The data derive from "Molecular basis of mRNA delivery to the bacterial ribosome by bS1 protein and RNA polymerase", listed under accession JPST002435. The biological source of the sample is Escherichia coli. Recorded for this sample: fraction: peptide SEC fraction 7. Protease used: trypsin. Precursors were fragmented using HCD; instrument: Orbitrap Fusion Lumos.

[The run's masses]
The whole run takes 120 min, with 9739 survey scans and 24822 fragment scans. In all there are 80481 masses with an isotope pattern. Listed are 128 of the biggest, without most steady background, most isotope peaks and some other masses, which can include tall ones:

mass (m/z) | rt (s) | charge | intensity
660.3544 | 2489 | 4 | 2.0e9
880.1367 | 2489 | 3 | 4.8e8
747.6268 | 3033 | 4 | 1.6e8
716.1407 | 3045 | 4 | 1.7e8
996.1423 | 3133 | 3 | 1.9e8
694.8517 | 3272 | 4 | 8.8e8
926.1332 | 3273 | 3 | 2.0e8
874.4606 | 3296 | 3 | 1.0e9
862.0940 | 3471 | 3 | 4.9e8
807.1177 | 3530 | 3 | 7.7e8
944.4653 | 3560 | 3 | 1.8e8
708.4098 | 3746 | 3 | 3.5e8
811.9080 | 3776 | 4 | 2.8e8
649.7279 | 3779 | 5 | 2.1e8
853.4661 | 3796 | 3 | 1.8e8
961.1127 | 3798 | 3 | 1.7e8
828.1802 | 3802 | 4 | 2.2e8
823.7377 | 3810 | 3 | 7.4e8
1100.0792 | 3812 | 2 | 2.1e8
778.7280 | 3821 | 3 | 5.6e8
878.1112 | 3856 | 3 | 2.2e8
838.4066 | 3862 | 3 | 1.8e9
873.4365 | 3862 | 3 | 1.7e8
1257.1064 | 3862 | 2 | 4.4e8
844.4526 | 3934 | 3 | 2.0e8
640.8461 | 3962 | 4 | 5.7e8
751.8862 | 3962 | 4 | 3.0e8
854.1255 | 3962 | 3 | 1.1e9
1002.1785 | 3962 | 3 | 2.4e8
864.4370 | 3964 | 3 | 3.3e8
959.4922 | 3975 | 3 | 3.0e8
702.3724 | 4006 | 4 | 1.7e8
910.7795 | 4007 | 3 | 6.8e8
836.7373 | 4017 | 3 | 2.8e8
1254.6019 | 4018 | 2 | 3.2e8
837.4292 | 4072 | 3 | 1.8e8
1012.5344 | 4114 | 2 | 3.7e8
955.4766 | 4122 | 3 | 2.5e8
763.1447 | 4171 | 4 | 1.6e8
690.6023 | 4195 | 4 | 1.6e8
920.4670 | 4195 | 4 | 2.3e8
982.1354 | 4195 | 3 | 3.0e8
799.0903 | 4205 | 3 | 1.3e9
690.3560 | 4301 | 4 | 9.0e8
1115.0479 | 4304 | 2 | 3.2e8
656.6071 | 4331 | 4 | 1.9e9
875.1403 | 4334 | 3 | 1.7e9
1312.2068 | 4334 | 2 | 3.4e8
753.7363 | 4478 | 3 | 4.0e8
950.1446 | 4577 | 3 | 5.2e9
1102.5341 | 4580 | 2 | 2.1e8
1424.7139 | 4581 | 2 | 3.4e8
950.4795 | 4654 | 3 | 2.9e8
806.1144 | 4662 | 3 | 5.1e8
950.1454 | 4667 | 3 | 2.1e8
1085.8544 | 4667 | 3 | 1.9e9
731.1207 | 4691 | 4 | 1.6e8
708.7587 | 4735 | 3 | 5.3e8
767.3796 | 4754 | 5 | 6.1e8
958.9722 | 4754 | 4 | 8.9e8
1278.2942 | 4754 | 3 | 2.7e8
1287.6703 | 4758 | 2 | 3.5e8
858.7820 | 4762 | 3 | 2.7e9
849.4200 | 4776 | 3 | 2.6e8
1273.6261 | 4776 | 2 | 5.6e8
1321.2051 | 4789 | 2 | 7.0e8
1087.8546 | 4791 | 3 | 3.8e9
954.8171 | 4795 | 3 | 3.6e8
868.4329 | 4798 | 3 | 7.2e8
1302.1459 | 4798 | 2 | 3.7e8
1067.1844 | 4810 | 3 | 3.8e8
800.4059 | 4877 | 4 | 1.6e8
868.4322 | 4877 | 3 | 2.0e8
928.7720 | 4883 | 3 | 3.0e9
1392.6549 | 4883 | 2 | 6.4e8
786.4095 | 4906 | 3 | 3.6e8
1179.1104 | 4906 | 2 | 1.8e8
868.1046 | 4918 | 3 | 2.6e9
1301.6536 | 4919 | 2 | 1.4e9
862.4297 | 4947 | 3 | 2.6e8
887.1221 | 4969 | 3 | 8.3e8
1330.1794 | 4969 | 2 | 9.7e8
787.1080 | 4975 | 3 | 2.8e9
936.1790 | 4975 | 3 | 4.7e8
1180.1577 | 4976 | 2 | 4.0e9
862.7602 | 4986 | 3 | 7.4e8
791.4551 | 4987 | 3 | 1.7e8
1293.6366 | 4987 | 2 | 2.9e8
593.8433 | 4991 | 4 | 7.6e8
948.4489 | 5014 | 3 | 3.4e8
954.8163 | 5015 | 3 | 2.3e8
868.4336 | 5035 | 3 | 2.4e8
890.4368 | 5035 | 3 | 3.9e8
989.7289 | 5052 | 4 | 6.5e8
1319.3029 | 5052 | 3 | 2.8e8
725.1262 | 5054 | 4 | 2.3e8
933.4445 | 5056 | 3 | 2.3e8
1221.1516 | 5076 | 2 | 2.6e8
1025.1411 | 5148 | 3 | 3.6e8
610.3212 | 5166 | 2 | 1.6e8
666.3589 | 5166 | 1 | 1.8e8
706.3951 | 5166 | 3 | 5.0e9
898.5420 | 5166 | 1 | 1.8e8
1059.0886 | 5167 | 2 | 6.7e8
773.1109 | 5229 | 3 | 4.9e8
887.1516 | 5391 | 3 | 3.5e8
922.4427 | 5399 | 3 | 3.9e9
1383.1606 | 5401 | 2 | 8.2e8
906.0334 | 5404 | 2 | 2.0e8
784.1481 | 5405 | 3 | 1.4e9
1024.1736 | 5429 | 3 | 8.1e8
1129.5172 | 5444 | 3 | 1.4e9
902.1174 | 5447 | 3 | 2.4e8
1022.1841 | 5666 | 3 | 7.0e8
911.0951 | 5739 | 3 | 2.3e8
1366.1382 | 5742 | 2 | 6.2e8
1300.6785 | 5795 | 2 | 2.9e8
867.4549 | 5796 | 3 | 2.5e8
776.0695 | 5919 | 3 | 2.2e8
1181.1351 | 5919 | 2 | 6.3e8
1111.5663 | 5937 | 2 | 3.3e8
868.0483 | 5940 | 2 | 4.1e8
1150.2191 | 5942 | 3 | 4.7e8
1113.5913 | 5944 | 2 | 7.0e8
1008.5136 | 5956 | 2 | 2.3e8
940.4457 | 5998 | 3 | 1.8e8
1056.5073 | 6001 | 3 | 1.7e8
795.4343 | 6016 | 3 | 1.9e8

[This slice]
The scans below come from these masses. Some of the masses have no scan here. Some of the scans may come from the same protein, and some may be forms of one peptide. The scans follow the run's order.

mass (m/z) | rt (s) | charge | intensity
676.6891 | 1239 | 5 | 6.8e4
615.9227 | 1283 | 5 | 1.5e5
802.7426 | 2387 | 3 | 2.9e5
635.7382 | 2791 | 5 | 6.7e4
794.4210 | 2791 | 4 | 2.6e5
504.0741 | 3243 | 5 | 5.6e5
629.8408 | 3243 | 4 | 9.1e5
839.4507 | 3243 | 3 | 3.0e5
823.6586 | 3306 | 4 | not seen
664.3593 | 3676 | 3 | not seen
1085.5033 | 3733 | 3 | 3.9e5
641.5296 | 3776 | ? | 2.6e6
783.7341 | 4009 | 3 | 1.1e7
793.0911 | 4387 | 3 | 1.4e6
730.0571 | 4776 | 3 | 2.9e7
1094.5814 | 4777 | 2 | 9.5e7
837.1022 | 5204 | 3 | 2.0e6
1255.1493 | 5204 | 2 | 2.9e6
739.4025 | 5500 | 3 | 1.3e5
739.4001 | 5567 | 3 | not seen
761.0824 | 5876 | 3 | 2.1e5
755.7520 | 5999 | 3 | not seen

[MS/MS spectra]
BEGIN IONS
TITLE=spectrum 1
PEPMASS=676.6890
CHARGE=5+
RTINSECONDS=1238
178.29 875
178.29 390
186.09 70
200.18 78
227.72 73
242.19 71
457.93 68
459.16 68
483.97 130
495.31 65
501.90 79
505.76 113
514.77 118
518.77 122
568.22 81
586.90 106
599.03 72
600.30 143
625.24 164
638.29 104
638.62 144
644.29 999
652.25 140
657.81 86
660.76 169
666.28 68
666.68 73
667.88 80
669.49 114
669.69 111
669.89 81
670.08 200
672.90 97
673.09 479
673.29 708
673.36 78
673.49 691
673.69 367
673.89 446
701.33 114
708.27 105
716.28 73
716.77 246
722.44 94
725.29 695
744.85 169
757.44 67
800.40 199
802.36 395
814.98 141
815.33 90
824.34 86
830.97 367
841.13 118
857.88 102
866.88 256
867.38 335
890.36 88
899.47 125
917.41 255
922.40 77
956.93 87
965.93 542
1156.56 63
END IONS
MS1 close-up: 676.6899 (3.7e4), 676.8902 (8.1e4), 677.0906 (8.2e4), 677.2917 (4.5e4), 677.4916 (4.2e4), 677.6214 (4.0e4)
Proposed peptide: none found

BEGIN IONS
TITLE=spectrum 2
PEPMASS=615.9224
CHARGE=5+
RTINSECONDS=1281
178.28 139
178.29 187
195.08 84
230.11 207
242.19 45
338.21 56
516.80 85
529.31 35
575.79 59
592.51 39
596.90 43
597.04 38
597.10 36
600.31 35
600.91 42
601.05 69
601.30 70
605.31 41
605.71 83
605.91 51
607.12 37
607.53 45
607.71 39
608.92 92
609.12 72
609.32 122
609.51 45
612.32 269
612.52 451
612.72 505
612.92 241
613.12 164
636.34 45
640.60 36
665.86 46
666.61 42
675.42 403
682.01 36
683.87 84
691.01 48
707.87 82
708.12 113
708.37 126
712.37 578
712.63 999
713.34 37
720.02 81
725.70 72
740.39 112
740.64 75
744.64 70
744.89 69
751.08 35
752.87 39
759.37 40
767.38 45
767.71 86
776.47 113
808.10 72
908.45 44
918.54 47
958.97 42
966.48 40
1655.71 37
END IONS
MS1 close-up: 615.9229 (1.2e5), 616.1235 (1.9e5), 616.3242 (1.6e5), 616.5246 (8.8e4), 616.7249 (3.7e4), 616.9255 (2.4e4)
Proposed peptide: unassigned

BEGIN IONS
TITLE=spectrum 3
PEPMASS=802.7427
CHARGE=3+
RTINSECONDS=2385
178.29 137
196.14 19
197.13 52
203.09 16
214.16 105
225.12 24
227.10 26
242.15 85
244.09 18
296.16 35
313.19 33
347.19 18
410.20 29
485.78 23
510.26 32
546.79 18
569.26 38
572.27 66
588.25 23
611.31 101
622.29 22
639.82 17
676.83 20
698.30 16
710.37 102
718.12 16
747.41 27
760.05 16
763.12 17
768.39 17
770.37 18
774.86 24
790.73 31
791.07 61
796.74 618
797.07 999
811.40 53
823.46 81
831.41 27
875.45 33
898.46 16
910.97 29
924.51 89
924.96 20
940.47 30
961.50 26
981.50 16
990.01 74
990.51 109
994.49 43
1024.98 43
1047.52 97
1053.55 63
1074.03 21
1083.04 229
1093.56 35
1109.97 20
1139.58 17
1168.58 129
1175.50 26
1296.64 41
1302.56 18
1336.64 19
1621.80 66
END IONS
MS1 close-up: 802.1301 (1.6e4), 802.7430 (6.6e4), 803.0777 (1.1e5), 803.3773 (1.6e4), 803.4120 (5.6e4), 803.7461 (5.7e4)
Proposed peptide: QLADGTAKPEVQDETLVTYAEK
Match probability: 0.99
Interpreted peaks: 214.16 a2, 225.12 b2-NH3, 227.10 int PE, 242.15 b2, 244.09 int QD, 296.16 b3-NH3, 313.19 b3, 347.19 y3, 410.20 b4-H2O, 510.26 y4, 546.79 b11-H2O^2+, 569.26 b6-NH3, 611.31 y5, 639.82 y11-H2O^2+, 698.30 int PEVQDE, 710.37 y6, 760.05 y21^3+, 768.39 b8-NH3, 796.74 precursor-H2O^3+, 797.07 precursor-NH3^3+, 811.40 y14^2+, 823.46 y7, 875.45 y15^2+, 898.46 b17^2+, 910.97 y16^2+, 924.51 y8, 940.47 b18-NH3^2+, 961.50 y17^2+, 990.01 y18^2+, 990.51 y18^2+ isotope, 994.49 b10-NH3, 1047.52 y19^2+, 1053.55 y9, 1074.03 y20-H2O^2+, 1083.04 y20^2+, 1093.56 b11-NH3, 1139.58 y21^2+, 1168.58 y10, 1296.64 y11, 1336.64 b13-NH3, 1621.80 y14

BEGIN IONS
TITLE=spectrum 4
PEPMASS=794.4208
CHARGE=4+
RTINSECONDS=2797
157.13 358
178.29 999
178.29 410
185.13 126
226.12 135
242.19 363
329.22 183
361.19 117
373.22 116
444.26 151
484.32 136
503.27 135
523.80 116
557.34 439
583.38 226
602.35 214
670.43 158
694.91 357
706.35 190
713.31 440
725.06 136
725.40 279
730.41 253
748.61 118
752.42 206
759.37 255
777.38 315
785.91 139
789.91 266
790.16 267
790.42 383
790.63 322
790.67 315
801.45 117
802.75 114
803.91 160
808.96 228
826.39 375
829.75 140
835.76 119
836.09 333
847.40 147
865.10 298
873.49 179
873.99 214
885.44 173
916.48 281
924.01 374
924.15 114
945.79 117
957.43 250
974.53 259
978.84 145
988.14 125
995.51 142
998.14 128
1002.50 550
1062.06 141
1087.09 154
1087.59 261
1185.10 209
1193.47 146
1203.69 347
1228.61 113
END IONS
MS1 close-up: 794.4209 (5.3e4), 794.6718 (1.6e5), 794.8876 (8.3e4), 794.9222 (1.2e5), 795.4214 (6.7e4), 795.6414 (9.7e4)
Proposed peptide: KILEVSGC[+57.0215]DPQTTELDGKPLADHLLAPTR
Match probability: 0.98
Interpreted peaks: 242.19 b2, 373.22 y3, 444.26 y4, 484.32 b4, 557.34 y5, 583.38 b5, 602.35 y11^2+, 694.91 y13^2+, 706.35 b13-H2O^2+, 725.06 y20^3+, 725.40 y20^3+ isotope, 752.42 y14^2+, 790.16 precursor-NH3^4+, 790.42 precursor-NH3^4+ isotope, 790.67 precursor-NH3^4+ 2nd isotope, 808.96 y15^2+, 835.76 b23^3+, 836.09 b23^3+ isotope, 873.49 y16^2+, 873.99 y16^2+ isotope, 924.01 y17^2+, 974.53 y18^2+, 1002.50 b9, 1087.09 y20^2+, 1087.59 y20^2+ isotope, 1203.69 y11

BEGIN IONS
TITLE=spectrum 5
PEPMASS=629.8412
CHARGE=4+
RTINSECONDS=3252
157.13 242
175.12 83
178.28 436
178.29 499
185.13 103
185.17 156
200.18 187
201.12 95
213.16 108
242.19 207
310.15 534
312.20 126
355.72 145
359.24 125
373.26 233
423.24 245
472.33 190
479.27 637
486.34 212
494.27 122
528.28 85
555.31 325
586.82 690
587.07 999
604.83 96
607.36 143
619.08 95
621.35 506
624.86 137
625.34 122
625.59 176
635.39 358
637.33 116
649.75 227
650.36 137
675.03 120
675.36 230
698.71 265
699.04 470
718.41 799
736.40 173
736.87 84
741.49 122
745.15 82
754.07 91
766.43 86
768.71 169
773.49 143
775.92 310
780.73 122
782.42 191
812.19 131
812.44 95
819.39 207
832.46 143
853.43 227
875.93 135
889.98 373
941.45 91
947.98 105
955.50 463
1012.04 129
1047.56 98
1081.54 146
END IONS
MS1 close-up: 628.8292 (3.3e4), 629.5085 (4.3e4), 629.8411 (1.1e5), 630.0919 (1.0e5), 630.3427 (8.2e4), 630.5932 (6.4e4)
Proposed peptide: TAHIALMDIDPTRLEESHIVVR
Match probability: 0.99
Interpreted peaks: 157.13 int IA-CO, 175.12 y1, 185.13 int IA, 310.15 b3, 312.20 y5^2+, 355.72 y6^2+, 373.26 y3, 423.24 b4, 479.27 y12^3+, 486.34 y4, 494.27 b5, 528.28 int RLEE, 555.31 y14^3+, 586.82 y20^4+, 587.07 y20^4+ isotope, 607.36 b6, 625.34 precursor-H2O^4+, 625.59 precursor-NH3^4+, 637.33 y16^3+, 675.03 y17^3+, 675.36 y17^3+ isotope, 698.71 y18^3+, 699.04 y18^3+ isotope, 718.41 y12^2+, 736.40 y19^3+, 775.92 y13^2+, 832.46 y14^2+, 853.43 b8, 889.98 y15^2+, 955.50 y16^2+, 1012.04 y17^2+, 1047.56 y18^2+, 1081.54 b10
Probable co-eluting peptide: VIMVDHEGNKVDGDQIMYIIAR (4+), giving 213.16 b2, 359.24 y3, 472.33 y4, 635.39 y5, 766.43 y6

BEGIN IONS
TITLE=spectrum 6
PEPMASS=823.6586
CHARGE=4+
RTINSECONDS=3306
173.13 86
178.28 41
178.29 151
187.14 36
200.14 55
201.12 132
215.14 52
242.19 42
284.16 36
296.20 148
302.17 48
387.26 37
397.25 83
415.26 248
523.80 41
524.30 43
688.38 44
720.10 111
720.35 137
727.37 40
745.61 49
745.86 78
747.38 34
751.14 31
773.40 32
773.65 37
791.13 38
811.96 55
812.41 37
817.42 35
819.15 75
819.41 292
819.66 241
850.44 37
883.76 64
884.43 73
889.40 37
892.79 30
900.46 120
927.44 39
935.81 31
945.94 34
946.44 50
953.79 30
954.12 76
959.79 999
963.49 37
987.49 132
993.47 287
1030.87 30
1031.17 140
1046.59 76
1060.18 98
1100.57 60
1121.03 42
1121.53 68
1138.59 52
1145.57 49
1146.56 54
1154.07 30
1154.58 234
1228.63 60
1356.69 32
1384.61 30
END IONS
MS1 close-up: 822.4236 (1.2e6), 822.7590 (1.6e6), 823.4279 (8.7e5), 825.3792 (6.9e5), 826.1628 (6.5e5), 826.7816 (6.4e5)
Proposed peptide: LSLTPMGTQAHEWFQAHQQISPDLANSQR
Match probability: 0.99
Interpreted peaks: 173.13 a2, 187.14 int LT-CO, 201.12 b2, 215.14 int LT, 284.16 int SLT-H2O, 296.20 b3-H2O, 302.17 int SLT, 387.26 a4, 397.25 b4-H2O, 415.26 b4, 688.38 y6, 747.38 y13^2+, 819.15 precursor-H2O^4+, 819.41 precursor-NH3^4+, 819.66 precursor-NH3^4+ isotope, 883.76 y23^3+, 900.46 y8, 927.44 y24^3+, 959.79 y25^3+, 987.49 y9, 993.47 y26^3+, 1031.17 y27^3+, 1060.18 y28^3+, 1100.57 y10, 1146.56 y19^2+, 1228.63 y11, 1356.69 y12

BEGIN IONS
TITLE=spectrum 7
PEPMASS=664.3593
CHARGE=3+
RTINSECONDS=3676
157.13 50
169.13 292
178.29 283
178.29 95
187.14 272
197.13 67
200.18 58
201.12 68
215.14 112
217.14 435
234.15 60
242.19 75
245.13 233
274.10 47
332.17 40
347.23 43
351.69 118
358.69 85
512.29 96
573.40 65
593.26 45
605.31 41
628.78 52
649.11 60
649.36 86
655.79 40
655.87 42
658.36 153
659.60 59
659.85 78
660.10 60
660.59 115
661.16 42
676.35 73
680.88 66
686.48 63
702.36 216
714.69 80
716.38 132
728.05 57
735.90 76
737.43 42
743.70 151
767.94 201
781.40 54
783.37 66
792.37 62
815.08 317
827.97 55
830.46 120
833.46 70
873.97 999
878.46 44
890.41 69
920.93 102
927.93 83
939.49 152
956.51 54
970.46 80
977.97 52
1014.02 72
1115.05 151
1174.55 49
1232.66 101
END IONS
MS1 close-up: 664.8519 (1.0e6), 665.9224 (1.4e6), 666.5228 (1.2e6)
Proposed peptide: LMSGEIKGDQDMILLLSK
Match probability: 0.99
Interpreted peaks: 217.14 a2, 234.15 y2, 245.13 b2, 274.10 int SGE, 332.17 b3, 347.23 y3, 573.40 y5, 658.36 precursor-H2O^3+, 680.88 y12^2+, 686.48 y6, 737.43 y13^2+, 830.46 y15^2+, 873.97 y16^2+, 939.49 y17^2+, 1174.55 b11, 1232.66 y11

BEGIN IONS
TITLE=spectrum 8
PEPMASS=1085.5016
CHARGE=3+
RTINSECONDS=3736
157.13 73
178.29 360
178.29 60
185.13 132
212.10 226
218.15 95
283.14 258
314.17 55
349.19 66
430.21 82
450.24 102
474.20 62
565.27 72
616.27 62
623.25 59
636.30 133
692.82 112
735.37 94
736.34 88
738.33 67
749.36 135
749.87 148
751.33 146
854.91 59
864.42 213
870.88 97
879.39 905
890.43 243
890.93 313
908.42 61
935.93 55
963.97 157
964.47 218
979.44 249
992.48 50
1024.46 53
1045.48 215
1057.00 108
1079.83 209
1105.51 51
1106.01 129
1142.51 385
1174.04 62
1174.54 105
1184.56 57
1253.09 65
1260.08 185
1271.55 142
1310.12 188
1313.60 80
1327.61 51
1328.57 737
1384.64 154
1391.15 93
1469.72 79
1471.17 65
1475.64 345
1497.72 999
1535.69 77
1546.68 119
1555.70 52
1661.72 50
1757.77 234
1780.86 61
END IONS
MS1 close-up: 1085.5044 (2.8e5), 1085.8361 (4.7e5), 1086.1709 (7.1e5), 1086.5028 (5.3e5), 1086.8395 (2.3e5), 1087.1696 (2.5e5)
Proposed peptide: IAEC[+57.0215]YVTAHPNAGLPNAFGEYDLDADTMAK
Match probability: 0.99
Interpreted peaks: 157.13 a2, 185.13 b2, 212.10 int PN, 218.15 y2, 283.14 y5^2+, 314.17 b3, 349.19 y3, 430.21 int PNAF, 450.24 y4, 474.20 b4, 565.27 y5, 616.27 int PNAFGE, 636.30 y6, 692.82 b13^2+, 736.34 b6, 738.33 y13^2+, 749.36 b14^2+, 749.87 b14^2+ isotope, 751.33 y7, 854.91 b16^2+, 864.42 y8, 870.88 y16-NH3^2+, 879.39 y16^2+, 890.43 b17^2+, 890.93 b17^2+ isotope, 908.42 b8, 935.93 y17^2+, 963.97 b18^2+, 964.47 b18^2+ isotope, 979.44 y9, 992.48 b19^2+, 1045.48 b9, 1057.00 b20^2+, 1079.83 precursor-NH3^3+, 1105.51 y21^2+, 1106.01 y21^2+ isotope, 1142.51 y10, 1174.04 y22^2+, 1174.54 y22^2+ isotope, 1260.08 y24^2+, 1271.55 y11, 1327.61 b12, 1328.57 y12, 1384.64 b13, 1391.15 y26^2+, 1469.72 a14, 1471.17 y27^2+, 1475.64 y13, 1497.72 b14, 1535.69 y28^2+, 1546.68 y14, 1757.77 y16

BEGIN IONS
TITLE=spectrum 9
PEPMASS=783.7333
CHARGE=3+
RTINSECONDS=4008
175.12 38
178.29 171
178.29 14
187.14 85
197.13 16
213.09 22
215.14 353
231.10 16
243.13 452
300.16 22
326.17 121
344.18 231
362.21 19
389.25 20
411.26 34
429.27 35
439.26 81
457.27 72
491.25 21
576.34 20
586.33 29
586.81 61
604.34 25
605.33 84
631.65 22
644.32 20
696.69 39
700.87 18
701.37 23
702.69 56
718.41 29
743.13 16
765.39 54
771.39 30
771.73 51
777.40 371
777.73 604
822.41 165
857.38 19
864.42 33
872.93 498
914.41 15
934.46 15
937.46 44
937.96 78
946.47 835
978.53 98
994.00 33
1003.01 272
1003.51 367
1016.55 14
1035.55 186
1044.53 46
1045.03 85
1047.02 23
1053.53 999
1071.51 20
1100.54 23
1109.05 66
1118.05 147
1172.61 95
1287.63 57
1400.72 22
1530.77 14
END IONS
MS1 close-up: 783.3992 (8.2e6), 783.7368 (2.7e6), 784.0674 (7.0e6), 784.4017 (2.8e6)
Proposed peptide: unknown

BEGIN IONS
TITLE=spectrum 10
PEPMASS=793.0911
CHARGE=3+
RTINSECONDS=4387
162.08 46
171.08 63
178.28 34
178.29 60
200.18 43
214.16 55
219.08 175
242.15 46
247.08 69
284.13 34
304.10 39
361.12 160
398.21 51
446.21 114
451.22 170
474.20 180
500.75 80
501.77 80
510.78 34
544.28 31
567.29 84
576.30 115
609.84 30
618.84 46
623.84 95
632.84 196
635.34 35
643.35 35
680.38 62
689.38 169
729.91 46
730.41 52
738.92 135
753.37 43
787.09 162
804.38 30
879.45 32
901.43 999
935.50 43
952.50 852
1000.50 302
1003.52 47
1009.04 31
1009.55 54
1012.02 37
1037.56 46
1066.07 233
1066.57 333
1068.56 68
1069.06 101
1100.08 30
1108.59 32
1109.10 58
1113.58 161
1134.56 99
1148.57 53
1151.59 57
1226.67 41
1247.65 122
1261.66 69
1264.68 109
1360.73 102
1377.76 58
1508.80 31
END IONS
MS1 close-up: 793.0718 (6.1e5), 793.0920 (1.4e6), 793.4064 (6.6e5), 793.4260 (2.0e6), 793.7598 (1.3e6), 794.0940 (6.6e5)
Proposed peptide: QLINTVHVDMLIVPLRDEEE[+14.0157]
Match probability: 0.40
Interpreted peaks: 162.08 y1, 214.16 a2, 219.08 int DM-CO, 242.15 b2, 247.08 int DM, 451.22 y7^2+, 500.75 y8^2+, 501.77 b9-H2O^2+, 510.78 b9^2+, 567.29 b10-H2O^2+, 576.30 b10^2+, 623.84 b11-H2O^2+, 632.84 b11^2+, 680.38 b12-H2O^2+, 689.38 b12^2+, 729.91 b13-H2O^2+, 730.41 b13-NH3^2+, 738.92 b13^2+, 787.09 precursor-H2O^3+, 804.38 y6, 901.43 y7, 1000.50 y8, 1003.52 b9-NH3, 1012.02 y17^2+, 1068.56 y18^2+, 1069.06 y18^2+ isotope, 1100.08 b19-NH3^2+, 1108.59 b19^2+, 1109.10 b19^2+ isotope, 1113.58 y9, 1134.56 b10-NH3, 1151.59 b10, 1226.67 y10, 1247.65 b11-NH3, 1264.68 b11, 1360.73 b12-NH3, 1377.76 b12

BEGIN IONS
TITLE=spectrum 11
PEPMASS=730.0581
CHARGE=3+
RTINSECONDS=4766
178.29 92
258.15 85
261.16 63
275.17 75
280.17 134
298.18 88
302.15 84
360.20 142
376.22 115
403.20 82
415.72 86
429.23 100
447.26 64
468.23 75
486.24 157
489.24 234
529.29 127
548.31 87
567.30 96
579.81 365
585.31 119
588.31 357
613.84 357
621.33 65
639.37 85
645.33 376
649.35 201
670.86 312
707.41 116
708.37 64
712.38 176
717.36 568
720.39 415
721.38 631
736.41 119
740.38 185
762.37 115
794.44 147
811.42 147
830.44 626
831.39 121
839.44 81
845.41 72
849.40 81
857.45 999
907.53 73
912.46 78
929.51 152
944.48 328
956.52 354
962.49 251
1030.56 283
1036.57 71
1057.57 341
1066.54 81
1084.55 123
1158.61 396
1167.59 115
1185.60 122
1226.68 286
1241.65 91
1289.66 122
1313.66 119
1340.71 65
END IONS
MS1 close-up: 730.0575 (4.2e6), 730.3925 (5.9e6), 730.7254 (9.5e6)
Proposed peptide: IFTEDGVSIPVTVIEVEANR
Match probability: 0.99
Interpreted peaks: 261.16 b2, 280.17 int SIP-H2O, 298.18 int SIP, 360.20 y3, 415.72 y7^2+, 489.24 y4, 588.31 y5, 613.84 y11^2+, 639.37 int PVTVIE, 717.36 y6, 762.37 b7, 830.44 y7, 831.39 b8-H2O, 849.40 b8, 929.51 y8, 944.48 b9-H2O, 962.49 b9, 1030.56 y9, 1158.61 b11, 1226.68 y11, 1241.65 b12-H2O, 1340.71 b13-H2O

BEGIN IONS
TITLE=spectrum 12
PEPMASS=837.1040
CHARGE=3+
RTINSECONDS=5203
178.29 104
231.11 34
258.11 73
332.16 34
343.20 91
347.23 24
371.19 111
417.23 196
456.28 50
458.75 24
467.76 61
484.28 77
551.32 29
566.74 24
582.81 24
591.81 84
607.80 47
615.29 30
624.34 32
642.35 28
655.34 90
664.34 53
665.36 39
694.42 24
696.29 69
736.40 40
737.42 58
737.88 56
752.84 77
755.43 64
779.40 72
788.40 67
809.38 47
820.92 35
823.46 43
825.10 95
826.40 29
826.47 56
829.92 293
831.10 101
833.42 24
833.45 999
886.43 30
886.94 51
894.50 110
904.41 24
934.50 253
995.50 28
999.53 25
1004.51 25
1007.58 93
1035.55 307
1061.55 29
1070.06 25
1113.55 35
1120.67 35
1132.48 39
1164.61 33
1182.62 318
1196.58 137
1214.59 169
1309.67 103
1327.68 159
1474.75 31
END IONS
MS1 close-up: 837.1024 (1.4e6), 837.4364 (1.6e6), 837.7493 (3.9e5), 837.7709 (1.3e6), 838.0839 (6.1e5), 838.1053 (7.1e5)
Proposed peptide: AEGILGTIAGDDTIFTTPANGFTVK
Match probability: 0.99
Interpreted peaks: 258.11 b3, 343.20 a4, 347.23 y3, 371.19 b4, 417.23 y8^2+, 456.28 a5, 458.75 y9-H2O^2+, 467.76 y9^2+, 484.28 b5, 551.32 y5, 582.81 y11-H2O^2+, 591.81 y11^2+, 624.34 b7-H2O, 642.35 b7, 665.36 y6, 736.40 y7, 737.42 b8-H2O, 755.43 b8, 826.47 b9, 831.10 precursor-H2O^3+, 833.42 y16-H2O^2+, 833.45 y8, 934.50 y9, 1004.51 y20-H2O^2+, 1035.55 y10, 1061.55 y21-NH3^2+, 1070.06 y21^2+, 1113.55 b12, 1164.61 y11-H2O, 1182.62 y11, 1196.58 b13-H2O, 1214.59 b13, 1309.67 b14-H2O, 1327.68 b14, 1474.75 b15
Probable co-eluting peptide: M[+15.9949]VHNGIEYGDMQLIAEAYSLLK (3+), giving 694.42 y6, 823.46 y7, 894.50 y8, 1007.58 y9, 1120.67 y10, 1132.48 b10

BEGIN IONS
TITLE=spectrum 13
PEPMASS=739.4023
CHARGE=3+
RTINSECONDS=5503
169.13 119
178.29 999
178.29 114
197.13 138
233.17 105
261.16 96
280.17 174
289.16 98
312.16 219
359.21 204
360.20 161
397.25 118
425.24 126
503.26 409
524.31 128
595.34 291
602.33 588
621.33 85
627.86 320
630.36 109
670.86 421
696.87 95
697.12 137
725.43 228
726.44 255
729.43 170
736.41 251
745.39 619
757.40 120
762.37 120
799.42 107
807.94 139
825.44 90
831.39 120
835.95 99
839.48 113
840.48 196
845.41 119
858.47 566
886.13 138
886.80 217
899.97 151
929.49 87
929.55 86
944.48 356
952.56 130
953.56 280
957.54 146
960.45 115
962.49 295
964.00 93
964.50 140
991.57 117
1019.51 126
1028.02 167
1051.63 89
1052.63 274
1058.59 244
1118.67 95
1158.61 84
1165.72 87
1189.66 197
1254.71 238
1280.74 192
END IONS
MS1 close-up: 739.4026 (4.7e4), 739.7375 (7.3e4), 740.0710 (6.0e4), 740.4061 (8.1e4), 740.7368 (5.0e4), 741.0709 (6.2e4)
Relative to scan 11, this peptide measures about 28.03 Da heavier. The peaks in common include scan 11's b2, b7, b9, b11 and y3. Moved by the same mass: that scan's y6 to 745.39, y7 to 858.47, y8 to 957.54, y9 to 1058.59, y11 to 1254.71.
Proposed peptide: IFTEDGVSIPVTVIE[+14.0157]VE[+14.0157]ANR
Match probability: 0.90
Interpreted peaks: 233.17 a2, 261.16 b2, 289.16 y2, 360.20 y3, 397.25 int VSIP, 503.26 y4, 602.33 y5, 627.86 y11^2+, 745.39 y6, 762.37 b7, 831.39 b8-H2O, 858.47 y7, 944.48 b9-H2O, 957.54 y8, 962.49 b9, 1058.59 y9, 1158.61 b11, 1254.71 y11

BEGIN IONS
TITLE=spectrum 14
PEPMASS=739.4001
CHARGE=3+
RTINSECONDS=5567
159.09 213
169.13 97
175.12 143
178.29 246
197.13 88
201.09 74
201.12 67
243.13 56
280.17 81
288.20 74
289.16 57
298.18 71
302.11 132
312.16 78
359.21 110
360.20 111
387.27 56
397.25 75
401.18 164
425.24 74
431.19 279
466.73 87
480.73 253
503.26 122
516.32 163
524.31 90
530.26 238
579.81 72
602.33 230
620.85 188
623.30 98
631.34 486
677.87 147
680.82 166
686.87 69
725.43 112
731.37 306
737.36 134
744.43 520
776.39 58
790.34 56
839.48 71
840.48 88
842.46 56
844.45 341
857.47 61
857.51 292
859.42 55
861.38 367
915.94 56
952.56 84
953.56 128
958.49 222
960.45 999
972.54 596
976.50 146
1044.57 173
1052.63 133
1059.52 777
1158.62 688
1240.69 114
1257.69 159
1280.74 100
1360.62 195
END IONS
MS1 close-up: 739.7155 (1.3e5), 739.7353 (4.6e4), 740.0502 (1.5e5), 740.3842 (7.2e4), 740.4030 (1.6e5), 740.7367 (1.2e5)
Same precursor as scan 13. A modification may sit on another residue here, which would move the fragments between the two sites. Recurring here: scan 13's y2, y3, y4 and y5.
Proposed peptide: IFTE[+14.0157]DGVSIPVTVIEVE[+14.0157]ANR
Match probability: 0.60
Could also be: IFTED[+14.0157]GVSIPVTVIEVE[+14.0157]ANR (prob. 0.25)
Interpreted peaks, taking the likeliest candidate: 175.12 y1, 289.16 y2, 360.20 y3, 503.26 y4, 602.33 y5, 620.85 y11^2+, 731.37 y6, 776.39 b7, 844.45 y7, 958.49 b9-H2O, 976.50 b9, 1044.57 y9, 1240.69 y11

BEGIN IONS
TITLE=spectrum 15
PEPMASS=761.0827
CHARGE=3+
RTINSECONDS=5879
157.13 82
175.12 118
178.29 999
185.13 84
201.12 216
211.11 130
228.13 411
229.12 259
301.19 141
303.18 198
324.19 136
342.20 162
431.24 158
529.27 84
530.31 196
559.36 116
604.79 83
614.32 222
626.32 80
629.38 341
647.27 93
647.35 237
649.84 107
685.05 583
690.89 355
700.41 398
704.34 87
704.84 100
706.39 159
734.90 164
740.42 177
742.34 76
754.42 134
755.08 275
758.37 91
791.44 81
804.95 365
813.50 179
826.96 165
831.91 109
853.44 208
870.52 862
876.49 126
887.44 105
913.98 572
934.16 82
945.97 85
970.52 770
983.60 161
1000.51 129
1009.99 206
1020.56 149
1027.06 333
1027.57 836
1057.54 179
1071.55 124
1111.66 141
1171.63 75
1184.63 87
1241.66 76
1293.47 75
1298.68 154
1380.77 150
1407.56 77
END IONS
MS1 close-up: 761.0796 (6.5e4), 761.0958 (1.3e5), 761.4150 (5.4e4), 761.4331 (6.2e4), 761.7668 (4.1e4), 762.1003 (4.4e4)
Proposed peptide: EVILW[+31.9898]EVPLLAVISEM[+15.9949]VHR
Match probability: 0.90
Interpreted peaks: 175.12 y1, 201.12 a2, 211.11 b2-H2O, 229.12 b2, 324.19 b3-H2O, 342.20 b3, 529.27 y9^2+, 647.35 y16^3+, 685.05 y17^3+, 690.89 y12^2+, 740.42 y13^2+, 755.08 precursor-H2O^3+, 804.95 y14^2+, 887.44 y7, 913.98 y15^2+, 970.52 y16^2+, 1027.06 y17^2+, 1057.54 y9, 1380.77 y12

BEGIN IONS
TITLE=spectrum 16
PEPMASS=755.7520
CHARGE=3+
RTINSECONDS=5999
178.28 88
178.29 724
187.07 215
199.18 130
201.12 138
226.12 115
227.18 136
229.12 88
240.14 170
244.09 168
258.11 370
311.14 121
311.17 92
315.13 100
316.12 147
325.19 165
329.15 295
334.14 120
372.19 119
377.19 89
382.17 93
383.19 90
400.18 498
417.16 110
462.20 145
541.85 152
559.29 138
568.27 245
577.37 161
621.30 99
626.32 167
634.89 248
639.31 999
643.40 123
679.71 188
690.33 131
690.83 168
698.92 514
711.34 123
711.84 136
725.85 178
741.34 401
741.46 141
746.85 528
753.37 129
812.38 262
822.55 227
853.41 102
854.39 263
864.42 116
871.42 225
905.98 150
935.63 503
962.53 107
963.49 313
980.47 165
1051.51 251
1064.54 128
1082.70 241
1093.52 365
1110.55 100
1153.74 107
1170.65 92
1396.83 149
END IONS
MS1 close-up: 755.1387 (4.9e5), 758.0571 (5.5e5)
Proposed peptide: unknown

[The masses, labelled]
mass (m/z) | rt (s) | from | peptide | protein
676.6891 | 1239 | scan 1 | not assigned | -
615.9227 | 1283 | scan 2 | not assigned | -
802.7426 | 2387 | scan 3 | QLADGTAKPEVQDETLVTYAEK | fmt
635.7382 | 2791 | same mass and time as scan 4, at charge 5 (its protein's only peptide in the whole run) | KILEVSGC[+57.0215]DPQTTELDGKPLADHLLAPTR | purM (rests on one peptide)
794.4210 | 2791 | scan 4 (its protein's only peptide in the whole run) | KILEVSGC[+57.0215]DPQTTELDGKPLADHLLAPTR | purM (rests on one peptide)
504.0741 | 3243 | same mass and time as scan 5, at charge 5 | TAHIALMDIDPTRLEESHIVVR | melA
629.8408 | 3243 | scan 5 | TAHIALMDIDPTRLEESHIVVR | melA
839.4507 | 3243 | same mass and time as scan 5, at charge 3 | TAHIALMDIDPTRLEESHIVVR | melA
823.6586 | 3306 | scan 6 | LSLTPMGTQAHEWFQAHQQISPDLANSQR | pncB
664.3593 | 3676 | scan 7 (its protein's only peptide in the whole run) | LMSGEIKGDQDMILLLSK | fnr (rests on one peptide)
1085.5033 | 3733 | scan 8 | IAEC[+57.0215]YVTAHPNAGLPNAFGEYDLDADTMAK | metH
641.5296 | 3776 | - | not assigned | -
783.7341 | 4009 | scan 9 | not assigned | -
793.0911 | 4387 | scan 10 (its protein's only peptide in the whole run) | QLINTVHVDMLIVPLRDEEE[+14.0157] (only a guess) | uspA, if the peptide is right (rests on one peptide)
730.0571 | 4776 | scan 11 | IFTEDGVSIPVTVIEVEANR | rplC
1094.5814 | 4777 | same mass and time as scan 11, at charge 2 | IFTEDGVSIPVTVIEVEANR | rplC
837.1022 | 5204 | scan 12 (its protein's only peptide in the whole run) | AEGILGTIAGDDTIFTTPANGFTVK | argR (rests on one peptide)
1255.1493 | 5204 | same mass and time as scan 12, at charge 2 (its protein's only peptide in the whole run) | AEGILGTIAGDDTIFTTPANGFTVK | argR (rests on one peptide)
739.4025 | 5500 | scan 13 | IFTEDGVSIPVTVIE[+14.0157]VE[+14.0157]ANR | rplC
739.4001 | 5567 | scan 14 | IFTE[+14.0157]DGVSIPVTVIEVE[+14.0157]ANR (site uncertain) | rplC
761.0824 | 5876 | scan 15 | EVILW[+31.9898]EVPLLAVISEM[+15.9949]VHR | pncB
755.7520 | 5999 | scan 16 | not assigned | -

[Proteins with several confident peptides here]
- Scans 6 and 15: 2 peptides of Nicotinate phosphoribosyltransferase (pncB, Q8XDE8). These scans cover residues 117-135 and 210-238 of its 400 residues.